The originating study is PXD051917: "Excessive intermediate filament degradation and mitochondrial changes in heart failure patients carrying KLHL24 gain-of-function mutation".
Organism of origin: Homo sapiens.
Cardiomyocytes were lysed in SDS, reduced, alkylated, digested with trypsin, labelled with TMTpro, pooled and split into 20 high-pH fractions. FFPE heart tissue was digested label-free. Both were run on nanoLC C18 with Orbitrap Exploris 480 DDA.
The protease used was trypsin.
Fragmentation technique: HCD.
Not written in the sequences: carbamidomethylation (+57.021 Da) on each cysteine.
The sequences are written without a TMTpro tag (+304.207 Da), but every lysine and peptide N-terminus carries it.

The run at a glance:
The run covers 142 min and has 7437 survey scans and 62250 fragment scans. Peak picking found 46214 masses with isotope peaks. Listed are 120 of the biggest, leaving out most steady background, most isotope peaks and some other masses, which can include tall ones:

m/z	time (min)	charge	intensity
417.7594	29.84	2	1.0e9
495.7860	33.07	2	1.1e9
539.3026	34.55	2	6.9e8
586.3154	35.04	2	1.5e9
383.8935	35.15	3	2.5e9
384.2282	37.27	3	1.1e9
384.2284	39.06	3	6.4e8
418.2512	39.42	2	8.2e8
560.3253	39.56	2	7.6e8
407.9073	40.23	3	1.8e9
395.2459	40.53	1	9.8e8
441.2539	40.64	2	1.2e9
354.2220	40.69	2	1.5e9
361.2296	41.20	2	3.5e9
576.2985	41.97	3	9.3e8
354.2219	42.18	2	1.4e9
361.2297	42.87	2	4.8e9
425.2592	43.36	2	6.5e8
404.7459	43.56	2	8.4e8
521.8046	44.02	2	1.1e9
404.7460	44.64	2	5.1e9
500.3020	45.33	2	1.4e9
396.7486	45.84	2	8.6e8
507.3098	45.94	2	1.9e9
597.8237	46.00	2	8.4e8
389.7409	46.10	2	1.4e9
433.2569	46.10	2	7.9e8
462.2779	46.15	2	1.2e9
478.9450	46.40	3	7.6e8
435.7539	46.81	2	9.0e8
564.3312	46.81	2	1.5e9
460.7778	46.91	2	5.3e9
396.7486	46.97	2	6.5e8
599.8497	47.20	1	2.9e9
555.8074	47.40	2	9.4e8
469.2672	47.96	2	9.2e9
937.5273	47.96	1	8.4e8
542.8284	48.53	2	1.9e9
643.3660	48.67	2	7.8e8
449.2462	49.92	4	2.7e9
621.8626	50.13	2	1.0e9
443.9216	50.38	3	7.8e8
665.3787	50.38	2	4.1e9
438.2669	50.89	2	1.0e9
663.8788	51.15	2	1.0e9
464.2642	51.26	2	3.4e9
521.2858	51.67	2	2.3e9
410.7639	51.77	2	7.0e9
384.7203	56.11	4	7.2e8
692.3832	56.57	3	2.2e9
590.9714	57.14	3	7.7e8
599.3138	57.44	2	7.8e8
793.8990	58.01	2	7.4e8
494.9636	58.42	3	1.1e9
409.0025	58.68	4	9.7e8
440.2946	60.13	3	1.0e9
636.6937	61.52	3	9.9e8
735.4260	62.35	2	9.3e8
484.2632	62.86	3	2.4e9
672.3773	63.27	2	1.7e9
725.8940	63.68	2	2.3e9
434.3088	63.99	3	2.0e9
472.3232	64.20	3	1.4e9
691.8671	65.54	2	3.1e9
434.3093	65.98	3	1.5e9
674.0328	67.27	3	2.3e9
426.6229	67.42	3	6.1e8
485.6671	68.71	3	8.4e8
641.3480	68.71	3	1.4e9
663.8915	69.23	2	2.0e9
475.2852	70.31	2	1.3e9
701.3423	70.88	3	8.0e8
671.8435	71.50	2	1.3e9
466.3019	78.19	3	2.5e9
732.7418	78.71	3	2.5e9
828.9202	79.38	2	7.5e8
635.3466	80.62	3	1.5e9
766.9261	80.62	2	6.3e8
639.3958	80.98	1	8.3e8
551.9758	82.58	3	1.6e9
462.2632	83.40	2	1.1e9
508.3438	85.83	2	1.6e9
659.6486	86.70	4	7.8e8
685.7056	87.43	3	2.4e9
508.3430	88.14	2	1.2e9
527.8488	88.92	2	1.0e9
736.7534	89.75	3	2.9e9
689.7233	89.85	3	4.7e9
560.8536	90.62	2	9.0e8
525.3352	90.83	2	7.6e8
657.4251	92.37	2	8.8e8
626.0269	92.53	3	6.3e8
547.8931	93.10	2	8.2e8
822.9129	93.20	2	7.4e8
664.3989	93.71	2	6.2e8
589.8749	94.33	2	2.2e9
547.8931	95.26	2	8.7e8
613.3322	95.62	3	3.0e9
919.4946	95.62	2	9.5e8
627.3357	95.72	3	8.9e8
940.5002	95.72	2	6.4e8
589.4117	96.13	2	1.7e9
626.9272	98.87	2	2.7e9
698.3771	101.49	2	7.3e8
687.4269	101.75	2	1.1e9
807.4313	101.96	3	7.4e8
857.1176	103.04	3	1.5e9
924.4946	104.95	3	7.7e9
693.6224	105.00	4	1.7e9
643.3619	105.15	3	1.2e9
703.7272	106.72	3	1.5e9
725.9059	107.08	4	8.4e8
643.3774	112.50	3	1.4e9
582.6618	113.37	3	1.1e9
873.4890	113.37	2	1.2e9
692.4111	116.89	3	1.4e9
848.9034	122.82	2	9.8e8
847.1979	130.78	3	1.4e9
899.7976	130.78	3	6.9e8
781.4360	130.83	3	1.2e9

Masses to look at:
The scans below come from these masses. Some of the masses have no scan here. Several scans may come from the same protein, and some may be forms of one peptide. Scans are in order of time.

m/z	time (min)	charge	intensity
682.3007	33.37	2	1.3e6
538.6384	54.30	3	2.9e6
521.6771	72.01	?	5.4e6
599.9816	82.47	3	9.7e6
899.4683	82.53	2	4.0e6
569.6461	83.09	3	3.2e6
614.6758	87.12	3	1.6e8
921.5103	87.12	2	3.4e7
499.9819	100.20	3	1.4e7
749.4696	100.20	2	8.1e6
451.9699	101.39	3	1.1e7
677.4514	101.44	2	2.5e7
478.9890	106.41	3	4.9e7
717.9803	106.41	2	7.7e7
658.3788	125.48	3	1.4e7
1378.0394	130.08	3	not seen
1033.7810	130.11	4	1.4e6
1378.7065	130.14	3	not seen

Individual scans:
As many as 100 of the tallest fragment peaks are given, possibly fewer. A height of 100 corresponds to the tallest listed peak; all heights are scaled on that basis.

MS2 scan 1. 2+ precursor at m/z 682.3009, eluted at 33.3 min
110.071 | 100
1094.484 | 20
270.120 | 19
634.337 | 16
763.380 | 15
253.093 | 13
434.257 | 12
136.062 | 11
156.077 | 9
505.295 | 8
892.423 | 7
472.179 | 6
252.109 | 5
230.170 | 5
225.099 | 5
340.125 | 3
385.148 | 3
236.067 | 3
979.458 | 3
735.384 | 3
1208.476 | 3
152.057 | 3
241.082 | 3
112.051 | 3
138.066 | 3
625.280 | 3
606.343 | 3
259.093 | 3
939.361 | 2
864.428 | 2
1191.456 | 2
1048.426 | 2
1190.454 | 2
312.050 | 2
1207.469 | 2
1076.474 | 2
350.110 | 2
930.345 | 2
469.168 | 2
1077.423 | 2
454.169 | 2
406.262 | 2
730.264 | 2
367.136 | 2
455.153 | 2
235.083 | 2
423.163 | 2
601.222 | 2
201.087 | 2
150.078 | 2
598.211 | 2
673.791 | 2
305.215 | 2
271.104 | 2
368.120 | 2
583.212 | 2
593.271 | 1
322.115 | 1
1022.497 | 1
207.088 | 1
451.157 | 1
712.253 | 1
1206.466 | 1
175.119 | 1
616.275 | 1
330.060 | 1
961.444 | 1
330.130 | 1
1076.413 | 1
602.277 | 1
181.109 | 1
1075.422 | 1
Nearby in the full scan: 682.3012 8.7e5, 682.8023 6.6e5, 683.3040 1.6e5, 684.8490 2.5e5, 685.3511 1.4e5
Possible peptides:
#1 EAEEESDHN (99%)
Protein: Eukaryotic translation initiation factor 4 gamma 1 (EIF4G1, Q04637)
Interpreted peaks: 110.07 (Imm-H); 201.09 (int(AE)); 241.08 (int(EE-H2O)); 252.11 (y(2)-H2O); 253.09 (y(2)-NH3); 259.09 (int(EE)); 270.12 (y(2)); 305.22 (whole tag); 322.12 (int(SDH-H2O)); 330.13 (int(AEE)); 340.13 (int(SDH)); 367.14 (y(3)-H2O); 368.12 (y(3)-NH3); 385.15 (y(3)); 406.26 (a(1)); 434.26 (b(1)); 454.17 (y(4)-H2O); 455.15 (y(4)-NH3); 469.17 (int(ESDH)); 472.18 (y(4)); 505.30 (b(2)); 583.21 (y(5)-H2O); 601.22 (y(5)); 606.34 (a(3)); 616.28 (b(8)^2); 634.34 (b(3)); 673.79 (parent-NH3^2); 712.25 (y(6)-H2O); 730.26 (y(6)); 735.38 (a(4)); 763.38 (b(4)); 864.43 (a(5)); 892.42 (b(5)); 930.35 (y(8)); 961.44 (b(6)-H2O); 979.46 (b(6)); 1076.47 (b(7)-H2O); 1094.48 (b(7))

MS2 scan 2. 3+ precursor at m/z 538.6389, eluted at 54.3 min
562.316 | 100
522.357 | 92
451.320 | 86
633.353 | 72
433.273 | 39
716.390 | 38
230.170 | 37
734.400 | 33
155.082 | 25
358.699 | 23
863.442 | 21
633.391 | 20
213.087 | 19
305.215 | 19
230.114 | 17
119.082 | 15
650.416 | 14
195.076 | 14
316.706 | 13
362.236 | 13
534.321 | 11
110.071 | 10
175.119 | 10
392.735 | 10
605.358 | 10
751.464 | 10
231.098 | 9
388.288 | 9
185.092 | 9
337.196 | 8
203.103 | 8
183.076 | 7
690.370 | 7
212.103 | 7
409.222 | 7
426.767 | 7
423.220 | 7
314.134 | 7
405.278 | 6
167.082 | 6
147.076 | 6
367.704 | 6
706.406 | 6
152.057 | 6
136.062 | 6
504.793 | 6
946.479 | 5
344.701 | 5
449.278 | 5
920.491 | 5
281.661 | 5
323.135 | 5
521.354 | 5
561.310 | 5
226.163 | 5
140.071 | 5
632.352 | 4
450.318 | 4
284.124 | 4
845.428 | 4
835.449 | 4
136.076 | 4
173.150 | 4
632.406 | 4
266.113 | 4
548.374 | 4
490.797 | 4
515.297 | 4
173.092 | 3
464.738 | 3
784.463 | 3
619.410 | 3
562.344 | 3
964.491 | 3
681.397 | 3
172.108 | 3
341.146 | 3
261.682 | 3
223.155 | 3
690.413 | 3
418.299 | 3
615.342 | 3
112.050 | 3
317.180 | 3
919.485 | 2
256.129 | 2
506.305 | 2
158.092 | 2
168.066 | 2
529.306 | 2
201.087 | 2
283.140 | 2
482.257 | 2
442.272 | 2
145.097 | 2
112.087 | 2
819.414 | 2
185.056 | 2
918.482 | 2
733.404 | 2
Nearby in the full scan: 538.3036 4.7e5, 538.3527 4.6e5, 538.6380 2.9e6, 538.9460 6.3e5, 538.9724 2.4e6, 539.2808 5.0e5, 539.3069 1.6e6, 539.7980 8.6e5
Possible peptides:
#1 GAEATETQAK (99%)
Protein: Transforming growth factor-beta receptor-associated protein 1 (TGFBRAP1, Q8WUH2)
Interpreted peaks: 145.10 (int(AT-CO)); 155.08 (int(AT-H2O)); 173.09 (int(AT)); 183.08 (int(AE-H2O)); 201.09 (int(AE)); 203.10 (int(TE-CO)); 212.10 (int(TQ-H2O)); 213.09 (int(TE-H2O)); 226.16 (y(1)^2); 230.11 (int(TQ)); 231.10 (int(TE)); 261.68 (y(2)^2); 305.22 (whole tag); 362.24 (b(1)); 405.28 (a(2)); 433.27 (b(2)); 451.32 (y(1)); 522.36 (y(2)); 534.32 (a(3)); 562.32 (b(3)); 605.36 (a(4)); 615.34 (b(4)-H2O); 632.41 (y(3)-H2O); 633.35 (b(4)); 633.39 (y(3)-NH3); 650.42 (y(3)); 706.41 (a(5)); 716.39 (b(5)-H2O); 734.40 (b(5)); 751.46 (y(4)); 835.45 (a(6)); 845.43 (b(6)-H2O); 863.44 (b(6)); 946.48 (b(7)-H2O); 964.49 (b(7))

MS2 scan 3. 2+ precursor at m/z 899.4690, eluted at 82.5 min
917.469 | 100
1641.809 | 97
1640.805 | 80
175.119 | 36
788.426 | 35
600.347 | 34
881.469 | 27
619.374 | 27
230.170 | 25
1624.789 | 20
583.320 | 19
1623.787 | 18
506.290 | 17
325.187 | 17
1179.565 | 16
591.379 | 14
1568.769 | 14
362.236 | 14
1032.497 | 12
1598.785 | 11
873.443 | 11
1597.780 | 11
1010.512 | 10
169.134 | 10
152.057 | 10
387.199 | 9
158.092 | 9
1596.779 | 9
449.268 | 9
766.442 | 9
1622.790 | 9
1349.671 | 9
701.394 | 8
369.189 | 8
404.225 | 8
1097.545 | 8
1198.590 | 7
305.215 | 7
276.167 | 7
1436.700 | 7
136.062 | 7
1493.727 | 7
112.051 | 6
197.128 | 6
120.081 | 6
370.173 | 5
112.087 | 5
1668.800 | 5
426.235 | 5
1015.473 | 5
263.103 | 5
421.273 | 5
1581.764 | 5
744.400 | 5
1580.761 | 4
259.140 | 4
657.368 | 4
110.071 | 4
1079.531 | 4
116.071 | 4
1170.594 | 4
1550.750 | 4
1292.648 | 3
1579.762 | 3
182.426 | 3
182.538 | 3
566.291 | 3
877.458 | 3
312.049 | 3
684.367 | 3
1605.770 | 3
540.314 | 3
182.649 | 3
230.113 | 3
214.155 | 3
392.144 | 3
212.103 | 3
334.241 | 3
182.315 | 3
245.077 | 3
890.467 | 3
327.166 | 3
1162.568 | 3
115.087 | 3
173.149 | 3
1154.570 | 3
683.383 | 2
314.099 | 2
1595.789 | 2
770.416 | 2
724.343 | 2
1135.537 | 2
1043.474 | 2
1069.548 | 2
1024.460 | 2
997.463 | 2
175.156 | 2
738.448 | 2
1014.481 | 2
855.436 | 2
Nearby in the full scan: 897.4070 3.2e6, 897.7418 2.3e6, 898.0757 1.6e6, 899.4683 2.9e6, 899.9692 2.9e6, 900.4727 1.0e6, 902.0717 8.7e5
Possible peptides:
#1 GSGIFDESTPVQTR (99%)
Protein: Jupiter microtubule associated homolog 2 (JPT2, Q9H910)
Interpreted peaks: 112.09 (Imm-R-NH3); 120.08 (Imm-F); 158.09 (y(1)-NH3); 169.13 (int(PV-CO)); 175.12 (y(1)); 197.13 (int(PV)); 212.10 (int(QT-H2O)); 230.11 (int(QT)); 245.08 (int(DE)); 259.14 (y(2)-NH3); 263.10 (int(FD)); 276.17 (y(2)); 305.22 (whole tag); 325.19 (int(PVQ)); 334.24 (a(1)); 362.24 (b(1)); 387.20 (y(3)-NH3); 392.14 (int(FDE)); 404.23 (y(3)); 421.27 (a(2)); 426.24 (int(TPVQ)); 449.27 (b(2)); 506.29 (b(3)); 583.32 (y(5)-NH3); 591.38 (a(4)); 600.35 (y(5)); 619.37 (b(4)); 683.38 (y(6)-H2O); 684.37 (y(6)-NH3); 701.39 (y(6)); 738.45 (a(5)); 766.44 (b(5)); 770.42 (y(7)-H2O); 788.43 (y(7)); 881.47 (b(6)); 890.47 (parent-H2O^2); 917.47 (y(8)); 1010.51 (b(7)); 1014.48 (y(9)-H2O); 1015.47 (y(9)-NH3); 1032.50 (y(9)); 1069.55 (a(8)); 1079.53 (b(8)-H2O); 1097.55 (b(8)); 1170.59 (a(9)); 1179.57 (y(10)); 1198.59 (b(9)); 1292.65 (y(11)); 1349.67 (y(12)); 1436.70 (y(13))

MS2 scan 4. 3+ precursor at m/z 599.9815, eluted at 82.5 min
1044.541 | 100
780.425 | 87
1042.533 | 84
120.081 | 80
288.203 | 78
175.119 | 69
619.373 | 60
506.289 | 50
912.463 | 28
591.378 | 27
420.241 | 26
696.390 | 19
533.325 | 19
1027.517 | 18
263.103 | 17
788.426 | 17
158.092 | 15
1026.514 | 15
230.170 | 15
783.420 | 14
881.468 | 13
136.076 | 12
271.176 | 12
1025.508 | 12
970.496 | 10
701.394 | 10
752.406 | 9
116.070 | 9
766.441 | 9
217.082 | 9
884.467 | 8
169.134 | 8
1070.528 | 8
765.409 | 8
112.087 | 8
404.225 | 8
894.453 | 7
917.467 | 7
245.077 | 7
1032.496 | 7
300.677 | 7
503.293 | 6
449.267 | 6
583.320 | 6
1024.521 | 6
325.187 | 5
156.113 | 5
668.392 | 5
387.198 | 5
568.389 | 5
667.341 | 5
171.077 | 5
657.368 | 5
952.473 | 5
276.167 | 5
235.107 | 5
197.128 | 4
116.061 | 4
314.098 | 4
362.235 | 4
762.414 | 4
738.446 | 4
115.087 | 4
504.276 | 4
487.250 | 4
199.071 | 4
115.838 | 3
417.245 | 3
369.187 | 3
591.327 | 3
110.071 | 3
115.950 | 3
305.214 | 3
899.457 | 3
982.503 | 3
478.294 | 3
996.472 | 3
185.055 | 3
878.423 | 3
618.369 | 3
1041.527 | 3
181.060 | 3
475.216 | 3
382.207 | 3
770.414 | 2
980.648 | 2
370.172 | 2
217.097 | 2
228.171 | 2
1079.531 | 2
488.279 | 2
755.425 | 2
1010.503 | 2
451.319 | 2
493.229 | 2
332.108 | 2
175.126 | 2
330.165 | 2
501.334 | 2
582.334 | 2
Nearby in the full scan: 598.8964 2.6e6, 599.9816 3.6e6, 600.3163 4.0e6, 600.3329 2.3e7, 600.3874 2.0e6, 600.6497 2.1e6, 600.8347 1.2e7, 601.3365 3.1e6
Same neutral mass as scan 3, at another charge and at about the same time. The peaks in common include scan 3's b(7), y(1), y(2), y(3), y(6), y(7), y(8) and y(9).
Possible peptides:
#1 GSGIFDESTPVQTR (99%)
Protein: Jupiter microtubule associated homolog 2 (JPT2, Q9H910)
Interpreted peaks: 112.09 (Imm-R-NH3); 120.08 (Imm-F); 158.09 (y(1)-NH3); 175.12 (y(1)); 276.17 (y(2)); 300.68 (y(5)^2); 305.21 (whole tag); 314.10 (int(DES-H2O)); 325.19 (int(PVQ)); 332.11 (int(DES)); 362.24 (b(1)); 387.20 (y(3)-NH3); 404.23 (y(3)); 449.27 (b(2)); 478.29 (a(3)); 488.28 (b(3)-H2O); 503.29 (y(4)); 506.29 (b(3)); 582.33 (y(5)-H2O); 583.32 (y(5)-NH3); 591.38 (a(4)); 619.37 (b(4)); 701.39 (y(6)); 738.45 (a(5)); 766.44 (b(5)); 770.41 (y(7)-H2O); 788.43 (y(7)); 881.47 (b(6)); 899.46 (y(8)-H2O); 917.47 (y(8)); 1010.50 (b(7)); 1032.50 (y(9)); 1079.53 (b(8)-H2O)
Likely interfering peptide: DLYSELR/2 at m/z 600.33, with 288.20 (y(2)); 417.25 (y(3)); 504.28 (y(4)); 533.33 (b(2)); 667.34 (y(5)); 696.39 (b(3)); 780.43 (y(6)); 783.42 (b(4)); 912.46 (b(5))

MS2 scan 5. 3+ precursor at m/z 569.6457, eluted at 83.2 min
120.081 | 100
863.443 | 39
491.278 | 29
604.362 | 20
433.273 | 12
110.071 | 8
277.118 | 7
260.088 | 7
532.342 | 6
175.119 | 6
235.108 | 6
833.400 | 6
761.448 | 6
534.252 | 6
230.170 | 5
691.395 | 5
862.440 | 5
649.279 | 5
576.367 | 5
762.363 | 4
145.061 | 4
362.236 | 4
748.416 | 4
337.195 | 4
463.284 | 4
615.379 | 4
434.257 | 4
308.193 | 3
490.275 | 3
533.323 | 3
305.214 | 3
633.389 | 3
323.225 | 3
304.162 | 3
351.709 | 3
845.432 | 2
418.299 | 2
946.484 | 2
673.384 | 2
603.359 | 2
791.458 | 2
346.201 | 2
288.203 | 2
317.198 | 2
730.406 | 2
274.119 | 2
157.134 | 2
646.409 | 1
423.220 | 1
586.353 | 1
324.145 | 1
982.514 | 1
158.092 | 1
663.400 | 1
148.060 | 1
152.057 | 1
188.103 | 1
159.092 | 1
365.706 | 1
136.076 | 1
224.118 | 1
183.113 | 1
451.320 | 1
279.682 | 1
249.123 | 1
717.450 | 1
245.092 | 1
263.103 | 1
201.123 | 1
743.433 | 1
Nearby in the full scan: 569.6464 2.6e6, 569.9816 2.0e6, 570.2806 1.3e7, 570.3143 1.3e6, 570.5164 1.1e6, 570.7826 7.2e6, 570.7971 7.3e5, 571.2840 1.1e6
Possible peptides:
#1 QVTQLAIDTEER (99%)
Protein: Eukaryotic translation initiation factor 4 gamma 1 (EIF4G1, Q04637)
Interpreted peaks: 158.09 (y(1)-NH3); 175.12 (y(1)); 304.16 (y(2)); 305.21 (whole tag); 433.27 (b(1)); 532.34 (b(2)); 534.25 (y(4)); 615.38 (b(3)-H2O); 633.39 (b(3)); 649.28 (y(5)); 743.43 (b(4)-H2O); 761.45 (b(4)); 762.36 (y(6)); 833.40 (y(7)); 946.48 (y(8))

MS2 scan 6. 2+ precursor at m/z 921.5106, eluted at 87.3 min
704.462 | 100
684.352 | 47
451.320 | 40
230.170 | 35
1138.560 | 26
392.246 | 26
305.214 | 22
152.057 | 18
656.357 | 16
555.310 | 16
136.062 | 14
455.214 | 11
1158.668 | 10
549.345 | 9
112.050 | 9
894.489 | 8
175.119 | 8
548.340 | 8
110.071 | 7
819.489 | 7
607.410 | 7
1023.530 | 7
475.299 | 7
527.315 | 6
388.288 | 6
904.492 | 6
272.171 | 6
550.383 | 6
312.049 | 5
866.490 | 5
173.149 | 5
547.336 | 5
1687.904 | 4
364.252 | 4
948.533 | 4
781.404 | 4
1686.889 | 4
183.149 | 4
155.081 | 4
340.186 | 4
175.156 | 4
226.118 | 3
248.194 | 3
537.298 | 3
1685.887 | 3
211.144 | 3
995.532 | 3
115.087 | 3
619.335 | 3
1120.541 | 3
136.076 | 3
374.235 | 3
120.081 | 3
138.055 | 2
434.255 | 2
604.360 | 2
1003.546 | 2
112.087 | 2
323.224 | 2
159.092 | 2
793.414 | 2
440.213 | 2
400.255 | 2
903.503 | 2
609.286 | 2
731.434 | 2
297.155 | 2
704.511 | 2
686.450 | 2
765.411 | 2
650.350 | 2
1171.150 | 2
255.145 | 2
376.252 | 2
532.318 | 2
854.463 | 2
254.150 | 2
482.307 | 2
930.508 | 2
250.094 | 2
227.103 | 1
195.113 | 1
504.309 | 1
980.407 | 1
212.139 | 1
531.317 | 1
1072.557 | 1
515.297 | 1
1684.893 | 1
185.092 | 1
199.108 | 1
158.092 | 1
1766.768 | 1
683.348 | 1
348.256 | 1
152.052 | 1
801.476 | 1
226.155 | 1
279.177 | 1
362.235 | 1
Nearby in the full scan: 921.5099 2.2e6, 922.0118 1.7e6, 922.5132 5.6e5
Possible peptides:
#1 SYEPLEDPGVK (99%)
Protein: Transaldolase (TALDO1, P37837)
Interpreted peaks: 136.08 (Imm-Y); 155.08 (int(PG)); 183.15 (int(PL-CO)); 199.11 (int(EP-CO)); 211.14 (int(PL)); 227.10 (int(EP)); 254.15 (int(PGV)); 305.21 (whole tag); 340.19 (int(EPL)); 364.25 (a(1)); 392.25 (b(1)); 451.32 (y(1)); 455.21 (int(PLED)); 527.32 (a(2)); 531.32 (y(7)^2); 537.30 (b(2)-H2O); 550.38 (y(2)); 555.31 (b(2)); 607.41 (y(3)); 609.29 (int(PLEDPG)); 656.36 (a(3)); 684.35 (b(3)); 686.45 (y(4)-H2O); 704.46 (y(4)); 781.40 (b(4)); 801.48 (y(5)-H2O); 819.49 (y(5)); 866.49 (a(5)); 894.49 (b(5)); 948.53 (y(6)); 995.53 (a(6)); 1023.53 (b(6)); 1120.54 (b(7)-H2O); 1138.56 (b(7)); 1158.67 (y(8))

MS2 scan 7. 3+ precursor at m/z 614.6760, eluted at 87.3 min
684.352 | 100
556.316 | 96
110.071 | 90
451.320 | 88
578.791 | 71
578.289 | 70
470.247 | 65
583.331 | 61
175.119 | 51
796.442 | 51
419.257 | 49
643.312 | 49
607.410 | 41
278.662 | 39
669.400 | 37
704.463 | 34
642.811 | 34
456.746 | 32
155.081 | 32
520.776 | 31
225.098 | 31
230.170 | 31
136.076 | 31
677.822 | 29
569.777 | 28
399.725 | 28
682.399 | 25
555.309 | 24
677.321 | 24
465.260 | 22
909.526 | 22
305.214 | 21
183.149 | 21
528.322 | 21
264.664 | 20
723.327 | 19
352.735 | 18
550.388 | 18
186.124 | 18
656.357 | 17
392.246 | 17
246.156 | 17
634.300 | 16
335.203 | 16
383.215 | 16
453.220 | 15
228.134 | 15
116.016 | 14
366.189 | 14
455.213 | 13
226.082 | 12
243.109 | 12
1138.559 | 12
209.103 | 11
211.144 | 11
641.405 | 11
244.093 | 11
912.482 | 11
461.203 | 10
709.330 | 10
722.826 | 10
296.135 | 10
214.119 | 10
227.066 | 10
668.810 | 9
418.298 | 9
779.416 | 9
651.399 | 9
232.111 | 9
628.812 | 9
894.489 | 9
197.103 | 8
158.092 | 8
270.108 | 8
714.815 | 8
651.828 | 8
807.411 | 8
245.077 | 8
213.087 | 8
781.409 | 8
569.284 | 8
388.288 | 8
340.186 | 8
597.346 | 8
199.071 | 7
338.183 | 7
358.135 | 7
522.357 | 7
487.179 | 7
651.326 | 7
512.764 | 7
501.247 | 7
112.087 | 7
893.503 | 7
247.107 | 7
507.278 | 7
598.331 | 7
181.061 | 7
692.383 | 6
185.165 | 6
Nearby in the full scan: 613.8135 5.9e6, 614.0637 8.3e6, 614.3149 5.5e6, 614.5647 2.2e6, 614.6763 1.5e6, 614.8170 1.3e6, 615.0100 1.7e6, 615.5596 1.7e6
The same neutral mass as scan 6, in a different charge state and at about the same time. Shared peaks include that scan's b(3), b(4), b(5), b(7), y(1), y(2), y(3) and y(4).
Possible peptides:
#1 SYEPLEDPGVK (99%)
Protein: Transaldolase (TALDO1, P37837)
Interpreted peaks: 136.08 (Imm-Y); 305.21 (whole tag); 352.74 (y(4)^2); 392.25 (b(1)); 451.32 (y(1)); 550.39 (y(2)); 555.31 (b(2)); 607.41 (y(3)); 656.36 (a(3)); 684.35 (b(3)); 704.46 (y(4)); 781.41 (b(4)); 894.49 (b(5)); 1138.56 (b(7))
Likely interfering peptide: NHIENQDECVLNVISHAR/4 at m/z 613.81, with 175.12 (y(1)); 246.16 (y(2)); 383.22 (y(3)); 470.25 (y(4)); 556.32 (b(2)); 583.33 (y(5)); 669.40 (b(3)); 682.40 (y(6)); 796.44 (y(7)); 909.53 (y(8)); 912.48 (b(5))

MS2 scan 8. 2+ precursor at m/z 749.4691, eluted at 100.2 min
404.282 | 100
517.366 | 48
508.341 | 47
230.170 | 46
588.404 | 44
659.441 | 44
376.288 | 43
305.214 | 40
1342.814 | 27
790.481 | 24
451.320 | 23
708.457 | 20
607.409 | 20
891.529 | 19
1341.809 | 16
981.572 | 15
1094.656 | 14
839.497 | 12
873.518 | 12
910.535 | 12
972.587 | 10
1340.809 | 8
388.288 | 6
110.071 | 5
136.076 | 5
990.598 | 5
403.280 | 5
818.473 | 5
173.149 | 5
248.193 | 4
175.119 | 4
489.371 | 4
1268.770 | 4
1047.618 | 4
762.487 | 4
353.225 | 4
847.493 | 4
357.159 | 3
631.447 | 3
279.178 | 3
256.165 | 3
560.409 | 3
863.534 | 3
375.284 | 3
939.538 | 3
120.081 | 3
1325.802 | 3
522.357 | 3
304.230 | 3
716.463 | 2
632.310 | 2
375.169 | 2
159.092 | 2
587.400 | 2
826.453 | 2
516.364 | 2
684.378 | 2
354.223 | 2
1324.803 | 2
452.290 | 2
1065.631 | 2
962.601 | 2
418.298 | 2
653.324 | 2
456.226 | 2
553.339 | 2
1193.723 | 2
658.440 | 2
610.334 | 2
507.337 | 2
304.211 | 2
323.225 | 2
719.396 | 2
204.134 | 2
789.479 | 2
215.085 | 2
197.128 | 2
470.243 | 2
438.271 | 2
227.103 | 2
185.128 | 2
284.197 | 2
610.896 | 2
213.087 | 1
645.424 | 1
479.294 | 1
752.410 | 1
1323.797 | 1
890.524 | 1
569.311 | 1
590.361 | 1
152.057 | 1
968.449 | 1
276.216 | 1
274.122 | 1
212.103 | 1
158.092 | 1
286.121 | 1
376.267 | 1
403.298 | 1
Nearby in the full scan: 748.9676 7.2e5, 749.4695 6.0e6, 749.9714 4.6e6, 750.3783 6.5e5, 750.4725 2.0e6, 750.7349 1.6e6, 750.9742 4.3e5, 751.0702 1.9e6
Possible peptides:
#1 VIAAMTVGK (99%)
Protein: AP-2 complex subunit beta (AP2B1, P63010)
Interpreted peaks: 185.13 (int(IA)); 256.17 (int(IAA)); 274.12 (int(AAM)); 305.21 (whole tag); 375.17 (int(AAMT)); 376.29 (a(1)); 404.28 (b(1)); 451.32 (y(1)); 489.37 (a(2)); 508.34 (y(2)); 517.37 (b(2)); 560.41 (a(3)); 588.40 (b(3)); 607.41 (y(3)); 631.45 (a(4)); 659.44 (b(4)); 708.46 (y(4)); 762.49 (a(5)); 790.48 (b(5)); 839.50 (y(5)); 863.53 (a(6)); 873.52 (b(6)-H2O); 891.53 (b(6)); 910.54 (y(6)); 962.60 (a(7)); 972.59 (b(7)-H2O); 981.57 (y(7)); 990.60 (b(7)); 1047.62 (b(8)); 1094.66 (y(8))

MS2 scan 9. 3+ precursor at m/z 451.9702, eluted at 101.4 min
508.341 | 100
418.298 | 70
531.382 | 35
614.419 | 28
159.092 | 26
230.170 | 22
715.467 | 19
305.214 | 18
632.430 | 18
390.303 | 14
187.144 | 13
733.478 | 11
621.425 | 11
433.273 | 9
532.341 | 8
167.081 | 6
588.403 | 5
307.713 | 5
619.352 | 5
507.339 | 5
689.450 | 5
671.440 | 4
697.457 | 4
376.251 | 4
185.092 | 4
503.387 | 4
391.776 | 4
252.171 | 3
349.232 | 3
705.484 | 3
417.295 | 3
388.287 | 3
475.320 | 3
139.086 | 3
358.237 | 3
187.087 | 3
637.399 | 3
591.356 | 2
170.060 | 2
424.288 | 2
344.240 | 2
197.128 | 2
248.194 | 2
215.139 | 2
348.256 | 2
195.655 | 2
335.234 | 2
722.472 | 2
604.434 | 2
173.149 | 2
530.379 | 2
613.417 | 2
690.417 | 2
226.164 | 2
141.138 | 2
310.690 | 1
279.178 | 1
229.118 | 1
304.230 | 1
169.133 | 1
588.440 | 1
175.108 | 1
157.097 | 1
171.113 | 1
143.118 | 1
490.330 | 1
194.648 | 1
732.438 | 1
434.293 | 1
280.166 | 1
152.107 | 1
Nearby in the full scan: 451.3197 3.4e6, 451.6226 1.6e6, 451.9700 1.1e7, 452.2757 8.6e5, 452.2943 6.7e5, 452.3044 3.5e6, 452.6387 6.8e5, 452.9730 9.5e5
Possible peptides:
#1 LLTTIGK (90%)
#2 ILTTLGK (5%)
The I/L forms fit the peaks equally well.
Protein: Eukaryotic translation initiation factor 4 gamma 1 (EIF4G1, Q04637) (or a close relative)
Interpreted peaks, taking the likeliest candidate: 143.12 (int(IG-CO)); 171.11 (int(IG)); 187.14 (int(LT-CO)); 197.13 (int(LT-H2O)); 215.14 (int(LT)); 226.16 (y(1)^2); 305.21 (whole tag); 390.30 (a(1)); 418.30 (b(1)); 434.29 (y(1)-NH3); 490.33 (y(2)-H2O); 503.39 (a(2)); 508.34 (y(2)); 531.38 (b(2)); 604.43 (a(3)); 614.42 (b(3)-H2O); 621.43 (y(3)); 632.43 (b(3)); 705.48 (a(4)); 715.47 (b(4)-H2O); 722.47 (y(4)); 733.48 (b(4))

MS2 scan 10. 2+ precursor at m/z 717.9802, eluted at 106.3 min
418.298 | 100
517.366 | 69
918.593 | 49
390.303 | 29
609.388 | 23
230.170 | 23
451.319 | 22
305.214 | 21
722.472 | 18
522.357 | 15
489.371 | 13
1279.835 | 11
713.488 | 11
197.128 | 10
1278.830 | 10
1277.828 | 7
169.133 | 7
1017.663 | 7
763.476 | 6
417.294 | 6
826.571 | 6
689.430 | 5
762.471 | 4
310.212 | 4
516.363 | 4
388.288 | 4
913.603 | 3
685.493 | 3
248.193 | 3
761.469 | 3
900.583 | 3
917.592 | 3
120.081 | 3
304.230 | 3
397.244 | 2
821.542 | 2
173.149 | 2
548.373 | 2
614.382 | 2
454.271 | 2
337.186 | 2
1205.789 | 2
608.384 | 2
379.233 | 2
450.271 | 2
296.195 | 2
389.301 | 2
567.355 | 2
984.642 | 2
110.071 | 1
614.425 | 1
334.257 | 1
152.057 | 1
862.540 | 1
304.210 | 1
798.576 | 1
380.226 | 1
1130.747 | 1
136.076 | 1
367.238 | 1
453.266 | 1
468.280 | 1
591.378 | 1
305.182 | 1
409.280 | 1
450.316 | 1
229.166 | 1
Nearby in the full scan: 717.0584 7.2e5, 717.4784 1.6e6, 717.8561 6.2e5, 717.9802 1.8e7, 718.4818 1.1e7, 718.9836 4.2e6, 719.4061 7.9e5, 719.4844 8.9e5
Possible peptides:
#1 LVPVLSAK (99%)
Protein: Transaldolase (TALDO1, P37837)
Interpreted peaks: 169.13 (int(VP-CO)); 197.13 (int(VP)); 296.20 (int(VPV)); 305.21 (whole tag); 310.21 (int(PVL)); 390.30 (a(1)); 397.24 (int(PVLS)); 409.28 (int(VPVL)); 418.30 (b(1)); 451.32 (y(1)); 468.28 (int(PVLSA)); 489.37 (a(2)); 517.37 (b(2)); 522.36 (y(2)); 591.38 (y(3)-H2O); 609.39 (y(3)); 614.43 (b(3)); 685.49 (a(4)); 713.49 (b(4)); 722.47 (y(4)); 798.58 (a(5)); 821.54 (y(5)); 826.57 (b(5)); 900.58 (y(6)-H2O); 913.60 (b(6)); 918.59 (y(6)); 984.64 (b(7)); 1017.66 (y(7))

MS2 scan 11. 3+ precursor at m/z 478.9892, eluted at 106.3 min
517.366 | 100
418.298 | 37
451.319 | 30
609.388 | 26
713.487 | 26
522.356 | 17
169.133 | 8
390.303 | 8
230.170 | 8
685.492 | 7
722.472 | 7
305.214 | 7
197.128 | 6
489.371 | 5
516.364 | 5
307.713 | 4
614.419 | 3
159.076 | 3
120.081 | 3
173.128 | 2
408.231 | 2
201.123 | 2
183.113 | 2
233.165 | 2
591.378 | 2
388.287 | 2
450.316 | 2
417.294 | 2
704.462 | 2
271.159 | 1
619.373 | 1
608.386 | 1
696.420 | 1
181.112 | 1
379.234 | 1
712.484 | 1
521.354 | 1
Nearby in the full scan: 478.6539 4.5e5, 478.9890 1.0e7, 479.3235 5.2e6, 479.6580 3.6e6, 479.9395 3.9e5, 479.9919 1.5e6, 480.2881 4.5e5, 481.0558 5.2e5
The same neutral mass as scan 10, in a different charge state and at about the same time. The peaks in common include scan 10's b(1), b(2), b(3), b(4), y(1), y(2), y(3) and y(4).
Possible peptides:
#1 LVPVLSAK (99%)
Protein: Transaldolase (TALDO1, P37837)
Interpreted peaks: 159.08 (int(SA)); 169.13 (int(VP-CO)); 173.13 (int(LS-CO)); 183.11 (int(LS-H2O)); 197.13 (int(VP)); 201.12 (int(LS)); 305.21 (whole tag); 390.30 (a(1)); 418.30 (b(1)); 451.32 (y(1)); 489.37 (a(2)); 517.37 (b(2)); 522.36 (y(2)); 591.38 (y(3)-H2O); 609.39 (y(3)); 614.42 (b(3)); 685.49 (a(4)); 704.46 (y(4)-H2O); 713.49 (b(4)); 722.47 (y(4))

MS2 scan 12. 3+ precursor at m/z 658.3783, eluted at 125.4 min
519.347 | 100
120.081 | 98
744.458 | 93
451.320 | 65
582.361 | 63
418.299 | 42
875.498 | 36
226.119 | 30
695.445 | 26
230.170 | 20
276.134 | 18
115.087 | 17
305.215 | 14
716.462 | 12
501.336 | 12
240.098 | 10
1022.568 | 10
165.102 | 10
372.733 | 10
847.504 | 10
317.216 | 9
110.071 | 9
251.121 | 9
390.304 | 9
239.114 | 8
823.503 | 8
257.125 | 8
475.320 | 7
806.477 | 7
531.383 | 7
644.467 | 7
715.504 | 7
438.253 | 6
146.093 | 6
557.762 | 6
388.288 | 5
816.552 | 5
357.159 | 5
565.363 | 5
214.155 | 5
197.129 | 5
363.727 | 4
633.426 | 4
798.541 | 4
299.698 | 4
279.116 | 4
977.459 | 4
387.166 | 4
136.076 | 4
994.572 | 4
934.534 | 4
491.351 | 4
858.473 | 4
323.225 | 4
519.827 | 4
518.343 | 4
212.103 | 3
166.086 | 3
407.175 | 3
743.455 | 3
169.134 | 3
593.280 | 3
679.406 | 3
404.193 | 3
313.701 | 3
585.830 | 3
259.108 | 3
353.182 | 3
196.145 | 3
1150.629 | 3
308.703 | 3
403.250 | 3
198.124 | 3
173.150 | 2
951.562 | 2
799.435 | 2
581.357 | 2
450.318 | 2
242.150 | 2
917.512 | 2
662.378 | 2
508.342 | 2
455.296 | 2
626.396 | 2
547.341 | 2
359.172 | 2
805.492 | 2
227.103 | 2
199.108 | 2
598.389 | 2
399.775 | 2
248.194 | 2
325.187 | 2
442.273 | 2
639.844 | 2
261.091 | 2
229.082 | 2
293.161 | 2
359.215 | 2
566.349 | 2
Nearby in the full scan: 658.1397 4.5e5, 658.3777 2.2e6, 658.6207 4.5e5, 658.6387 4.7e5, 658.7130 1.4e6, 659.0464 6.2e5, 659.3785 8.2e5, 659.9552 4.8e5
Possible peptides:
#1 LTPQMFQQLMK (99%)
Protein: Eukaryotic translation initiation factor 4 gamma 1 (EIF4G1, Q04637)
Interpreted peaks: 120.08 (Imm-F); 198.12 (int(PQ-CO)); 199.11 (int(TP)); 214.16 (int(QL-CO)); 226.12 (int(PQ)); 242.15 (int(QL)); 251.12 (int(MF-CO)); 257.13 (int(QQ)); 276.13 (int(FQ)); 279.12 (int(MF)); 305.22 (whole tag); 357.16 (int(PQM)); 390.30 (a(1)); 404.19 (int(FQQ)); 407.18 (int(QMF)); 418.30 (b(1)); 451.32 (y(1)); 491.35 (a(2)); 501.34 (b(2)-H2O); 519.35 (b(2)); 582.36 (y(2)); 598.39 (b(3)-H2O); 695.45 (y(3)); 716.46 (a(4)); 744.46 (b(4)); 805.49 (y(4)-H2O); 806.48 (y(4)-NH3); 823.50 (y(4)); 847.50 (a(5)); 858.47 (b(5)-NH3); 875.50 (b(5)); 934.53 (y(5)-NH3); 951.56 (y(5)); 994.57 (a(6)); 1022.57 (b(6)); 1150.63 (b(7))

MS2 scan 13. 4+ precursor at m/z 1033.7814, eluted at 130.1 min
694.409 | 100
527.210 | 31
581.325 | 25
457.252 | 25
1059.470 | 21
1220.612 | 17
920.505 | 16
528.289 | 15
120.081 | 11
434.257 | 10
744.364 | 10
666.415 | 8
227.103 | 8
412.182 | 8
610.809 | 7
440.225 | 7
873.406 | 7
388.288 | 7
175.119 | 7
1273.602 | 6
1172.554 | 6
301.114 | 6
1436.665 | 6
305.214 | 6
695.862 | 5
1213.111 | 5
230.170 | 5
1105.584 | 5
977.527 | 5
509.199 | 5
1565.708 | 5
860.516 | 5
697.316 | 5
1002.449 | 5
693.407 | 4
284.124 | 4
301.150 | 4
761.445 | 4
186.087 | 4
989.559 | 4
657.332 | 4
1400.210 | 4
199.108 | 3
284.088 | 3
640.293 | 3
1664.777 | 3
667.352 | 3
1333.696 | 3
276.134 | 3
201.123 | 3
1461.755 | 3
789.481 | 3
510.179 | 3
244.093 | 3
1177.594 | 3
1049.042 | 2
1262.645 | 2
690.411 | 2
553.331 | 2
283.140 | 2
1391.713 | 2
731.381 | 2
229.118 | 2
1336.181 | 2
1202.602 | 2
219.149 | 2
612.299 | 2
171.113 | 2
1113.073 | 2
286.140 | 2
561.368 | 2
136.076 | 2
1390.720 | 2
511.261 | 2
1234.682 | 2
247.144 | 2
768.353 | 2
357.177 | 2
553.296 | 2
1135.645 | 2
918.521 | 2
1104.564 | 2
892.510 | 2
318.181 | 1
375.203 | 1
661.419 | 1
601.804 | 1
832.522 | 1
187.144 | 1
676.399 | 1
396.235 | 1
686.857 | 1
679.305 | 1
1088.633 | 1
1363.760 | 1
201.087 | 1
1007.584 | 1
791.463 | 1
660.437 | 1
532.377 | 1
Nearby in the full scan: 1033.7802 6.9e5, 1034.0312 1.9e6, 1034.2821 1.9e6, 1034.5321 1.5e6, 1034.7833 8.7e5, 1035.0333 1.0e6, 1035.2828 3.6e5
Possible peptides:
#1 EFLPEGQDIGAFVAEQKVEYTLGEESEAPGQR (99%)
Protein: Eukaryotic translation initiation factor 4 gamma 1 (EIF4G1, Q04637)
Interpreted peaks: 120.08 (Imm-F); 136.08 (Imm-Y); 171.11 (int(IG)); 175.12 (y(1)); 186.09 (int(GQ)); 199.11 (int(PE-CO)); 201.09 (int(AE)); 201.12 (int(DI-CO)); 219.15 (int(FV-CO)); 227.10 (int(PE)); 229.12 (int(DI)); 244.09 (int(QD)); 247.14 (int(FV)); 276.13 (int(GAF)); 283.14 (int(PGQ)); 284.12 (int(PEG)); 286.14 (int(DIG)); 301.11 (int(GQD)); 305.21 (whole tag); 318.18 (int(AFV)); 357.18 (int(QDI)); 375.20 (int(GAFV)); 412.18 (int(PEGQ)); 434.26 (b(1)); 440.23 (y(4)-NH3); 457.25 (y(4)); 511.26 (y(5)-NH3); 527.21 (int(PEGQD)); 528.29 (y(5)); 532.38 (int(KV)); 553.33 (a(2)); 561.37 (int(QK)); 581.33 (b(2)); 640.29 (int(PEGQDI)); 657.33 (y(6)); 660.44 (int(QKV)); 661.42 (int(KVE)); 666.42 (a(3)); 676.40 (b(3)-H2O); 690.41 (int(EQK)); 694.41 (b(3)); 744.36 (y(7)); 761.45 (int(AEQK)); 789.48 (int(EQKV)); 791.46 (b(4)); 873.41 (y(8)); 892.51 (a(5)); 920.51 (b(5)); 977.53 (b(6)); 1002.45 (y(9)); 1049.04 (y(16)^2); 1059.47 (y(10)); 1104.56 (y(17)-NH3^2); 1105.58 (b(7)); 1113.07 (y(17)^2); 1172.55 (y(11)); 1177.59 (y(18)^2); 1202.60 (b(8)-H2O); 1213.11 (y(19)^2); 1220.61 (b(8)); 1262.65 (y(20)^2); 1273.60 (y(12)); 1333.70 (b(9)); 1336.18 (y(21)^2); 1390.72 (b(10)); 1391.71 (b(10) 13C); 1400.21 (y(23)^2); 1436.67 (y(13)); 1461.76 (b(11)); 1565.71 (y(14)); 1664.78 (y(15))

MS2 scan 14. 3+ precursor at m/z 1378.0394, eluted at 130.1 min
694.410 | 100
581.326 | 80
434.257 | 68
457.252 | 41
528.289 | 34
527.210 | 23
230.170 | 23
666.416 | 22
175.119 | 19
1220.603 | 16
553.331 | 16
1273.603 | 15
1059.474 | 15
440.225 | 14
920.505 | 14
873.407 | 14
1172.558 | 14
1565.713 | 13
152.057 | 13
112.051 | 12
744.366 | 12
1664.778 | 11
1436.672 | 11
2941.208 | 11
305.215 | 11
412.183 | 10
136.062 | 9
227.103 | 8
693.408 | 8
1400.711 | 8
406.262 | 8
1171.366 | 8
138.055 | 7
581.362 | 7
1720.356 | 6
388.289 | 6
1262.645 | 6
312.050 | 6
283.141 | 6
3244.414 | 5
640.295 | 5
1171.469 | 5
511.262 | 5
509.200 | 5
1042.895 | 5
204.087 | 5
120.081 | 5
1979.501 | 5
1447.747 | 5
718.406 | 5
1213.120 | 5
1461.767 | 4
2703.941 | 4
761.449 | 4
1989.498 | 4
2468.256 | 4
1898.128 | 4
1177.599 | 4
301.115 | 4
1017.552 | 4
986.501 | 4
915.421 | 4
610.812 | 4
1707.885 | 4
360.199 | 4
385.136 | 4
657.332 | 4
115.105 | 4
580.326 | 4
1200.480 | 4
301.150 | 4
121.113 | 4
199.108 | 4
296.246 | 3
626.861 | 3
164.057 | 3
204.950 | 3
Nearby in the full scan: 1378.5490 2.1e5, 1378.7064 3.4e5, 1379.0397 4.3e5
The same neutral mass as scan 13, in a different charge state and at about the same time. The peaks in common include that scan's y(11), y(12), y(13), y(14), y(15), y(18)^2, y(19)^2 and y(20)^2.
Possible peptides:
#1 EFLPEGQDIGAFVAEQKVEYTLGEESEAPGQR (99%)
Protein: Eukaryotic translation initiation factor 4 gamma 1 (EIF4G1, Q04637)
Interpreted peaks: 120.08 (Imm-F); 175.12 (y(1)); 199.11 (int(PE-CO)); 227.10 (int(PE)); 283.14 (int(PGQ)); 301.12 (int(GQD)); 305.22 (whole tag); 360.20 (y(3)); 406.26 (a(1)); 412.18 (int(PEGQ)); 434.26 (b(1)); 440.23 (y(4)-NH3); 457.25 (y(4)); 511.26 (y(5)-NH3); 527.21 (int(PEGQD)); 528.29 (y(5)); 553.33 (a(2)); 581.33 (b(2)); 640.30 (int(PEGQDI)); 657.33 (y(6)); 666.42 (a(3)); 694.41 (b(3)); 744.37 (y(7)); 761.45 (int(AEQK)); 873.41 (y(8)); 920.51 (b(5)); 1059.47 (y(10)); 1172.56 (y(11)); 1177.60 (y(18)^2); 1213.12 (y(19)^2); 1220.60 (b(8)); 1262.65 (y(20)^2); 1273.60 (y(12)); 1436.67 (y(13)); 1447.75 (y(24)-H2O^2); 1461.77 (b(11)); 1565.71 (y(14)); 1664.78 (y(15)); 1707.89 (b(13)); 1979.50 (b(31)^2)

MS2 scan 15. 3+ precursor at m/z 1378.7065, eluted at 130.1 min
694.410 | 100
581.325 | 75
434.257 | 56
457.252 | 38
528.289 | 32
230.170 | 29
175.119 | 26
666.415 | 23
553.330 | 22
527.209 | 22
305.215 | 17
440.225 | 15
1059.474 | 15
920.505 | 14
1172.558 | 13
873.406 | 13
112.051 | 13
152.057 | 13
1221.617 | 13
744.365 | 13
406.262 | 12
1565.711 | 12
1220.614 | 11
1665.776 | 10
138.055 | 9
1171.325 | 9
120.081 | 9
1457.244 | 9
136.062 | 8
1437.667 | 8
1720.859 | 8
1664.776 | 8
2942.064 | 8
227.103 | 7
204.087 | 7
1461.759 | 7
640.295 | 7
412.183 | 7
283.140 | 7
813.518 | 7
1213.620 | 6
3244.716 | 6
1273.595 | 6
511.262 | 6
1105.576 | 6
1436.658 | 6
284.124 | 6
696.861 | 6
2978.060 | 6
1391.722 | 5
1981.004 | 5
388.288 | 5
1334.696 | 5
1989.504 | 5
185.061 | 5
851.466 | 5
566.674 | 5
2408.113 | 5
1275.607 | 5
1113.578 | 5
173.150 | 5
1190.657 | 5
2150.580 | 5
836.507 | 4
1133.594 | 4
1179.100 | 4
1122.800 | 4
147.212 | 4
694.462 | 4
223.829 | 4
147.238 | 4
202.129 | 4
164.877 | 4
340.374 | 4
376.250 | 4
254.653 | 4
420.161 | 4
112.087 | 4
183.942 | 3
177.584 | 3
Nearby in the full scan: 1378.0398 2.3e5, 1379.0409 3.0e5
Possible peptides:
#1 EFLPEGQDIGAFVAEQKVEYTLGEESEAPGQR picked at isotope +2 (65%)
#2 EFLPEGQDIGAFVAEQ[Deamidated]KVEYTLGEESEAPGQR picked at isotope +1 (30%)
A deamidated peptide is hard to tell from a heavier isotope of the unmodified one.
Protein: Eukaryotic translation initiation factor 4 gamma 1 (EIF4G1, Q04637)
Interpreted peaks, taking the likeliest candidate: 112.09 (Imm-R-NH3); 120.08 (Imm-F); 175.12 (y(1)); 227.10 (int(PE)); 283.14 (int(PGQ)); 284.12 (int(PEG)); 305.22 (whole tag); 406.26 (a(1)); 412.18 (int(PEGQ)); 434.26 (b(1)); 440.23 (y(4)-NH3); 457.25 (y(4)); 511.26 (y(5)-NH3); 527.21 (int(PEGQD)); 528.29 (y(5)); 553.33 (a(2)); 581.33 (b(2)); 640.30 (int(PEGQDI)); 666.42 (a(3)); 694.41 (b(3)); 744.37 (y(7)); 873.41 (y(8)); 920.51 (b(5)); 1059.47 (y(10)); 1105.58 (b(7)); 1172.56 (y(11)); 1220.61 (b(8)); 1221.62 (b(8) 13C); 1273.60 (y(12)); 1436.66 (y(13)); 1437.67 (y(13) 13C); 1461.76 (b(11)); 1565.71 (y(14)); 1664.78 (y(15)); 1665.78 (y(15) 13C)

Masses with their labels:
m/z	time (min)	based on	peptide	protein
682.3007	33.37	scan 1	EAEEESDHN	EIF4G1
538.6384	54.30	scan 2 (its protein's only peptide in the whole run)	GAEATETQAK	TGFBRAP1 (rests on one peptide)
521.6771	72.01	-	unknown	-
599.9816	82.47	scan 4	GSGIFDESTPVQTR	JPT2
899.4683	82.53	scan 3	GSGIFDESTPVQTR	JPT2
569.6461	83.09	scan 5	QVTQLAIDTEER	EIF4G1
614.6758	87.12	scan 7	SYEPLEDPGVK	TALDO1
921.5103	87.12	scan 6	SYEPLEDPGVK	TALDO1
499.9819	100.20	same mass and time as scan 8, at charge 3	VIAAMTVGK	AP2B1
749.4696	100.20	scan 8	VIAAMTVGK	AP2B1
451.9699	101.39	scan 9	LLTTIGK	EIF4G1 (or a close relative)
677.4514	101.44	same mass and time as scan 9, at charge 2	LLTTIGK	EIF4G1 (or a close relative)
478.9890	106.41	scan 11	LVPVLSAK	TALDO1
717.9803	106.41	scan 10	LVPVLSAK	TALDO1
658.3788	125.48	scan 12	LTPQMFQQLMK	EIF4G1
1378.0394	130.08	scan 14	EFLPEGQDIGAFVAEQKVEYTLGEESEAPGQR	EIF4G1
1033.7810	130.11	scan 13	EFLPEGQDIGAFVAEQKVEYTLGEESEAPGQR	EIF4G1
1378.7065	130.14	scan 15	EFLPEGQDIGAFVAEQKVEYTLGEESEAPGQR picked at isotope +2 (uncertain)	EIF4G1

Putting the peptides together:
- Scans 1, 5, 9, 12, 13, 14 and 15: 5 peptides of Eukaryotic translation initiation factor 4 gamma 1 (EIF4G1, Q04637). These scans cover residues 771-793, 938-944, 1405-1436 and 1591-1599 of its 1599 residues. 1 of the peptides could also come from a close relative.
- Scans 6, 7, 10 and 11: 2 peptides of Transaldolase (TALDO1, P37837). These scans cover residues 205-215 and 270-277 of its 337 residues.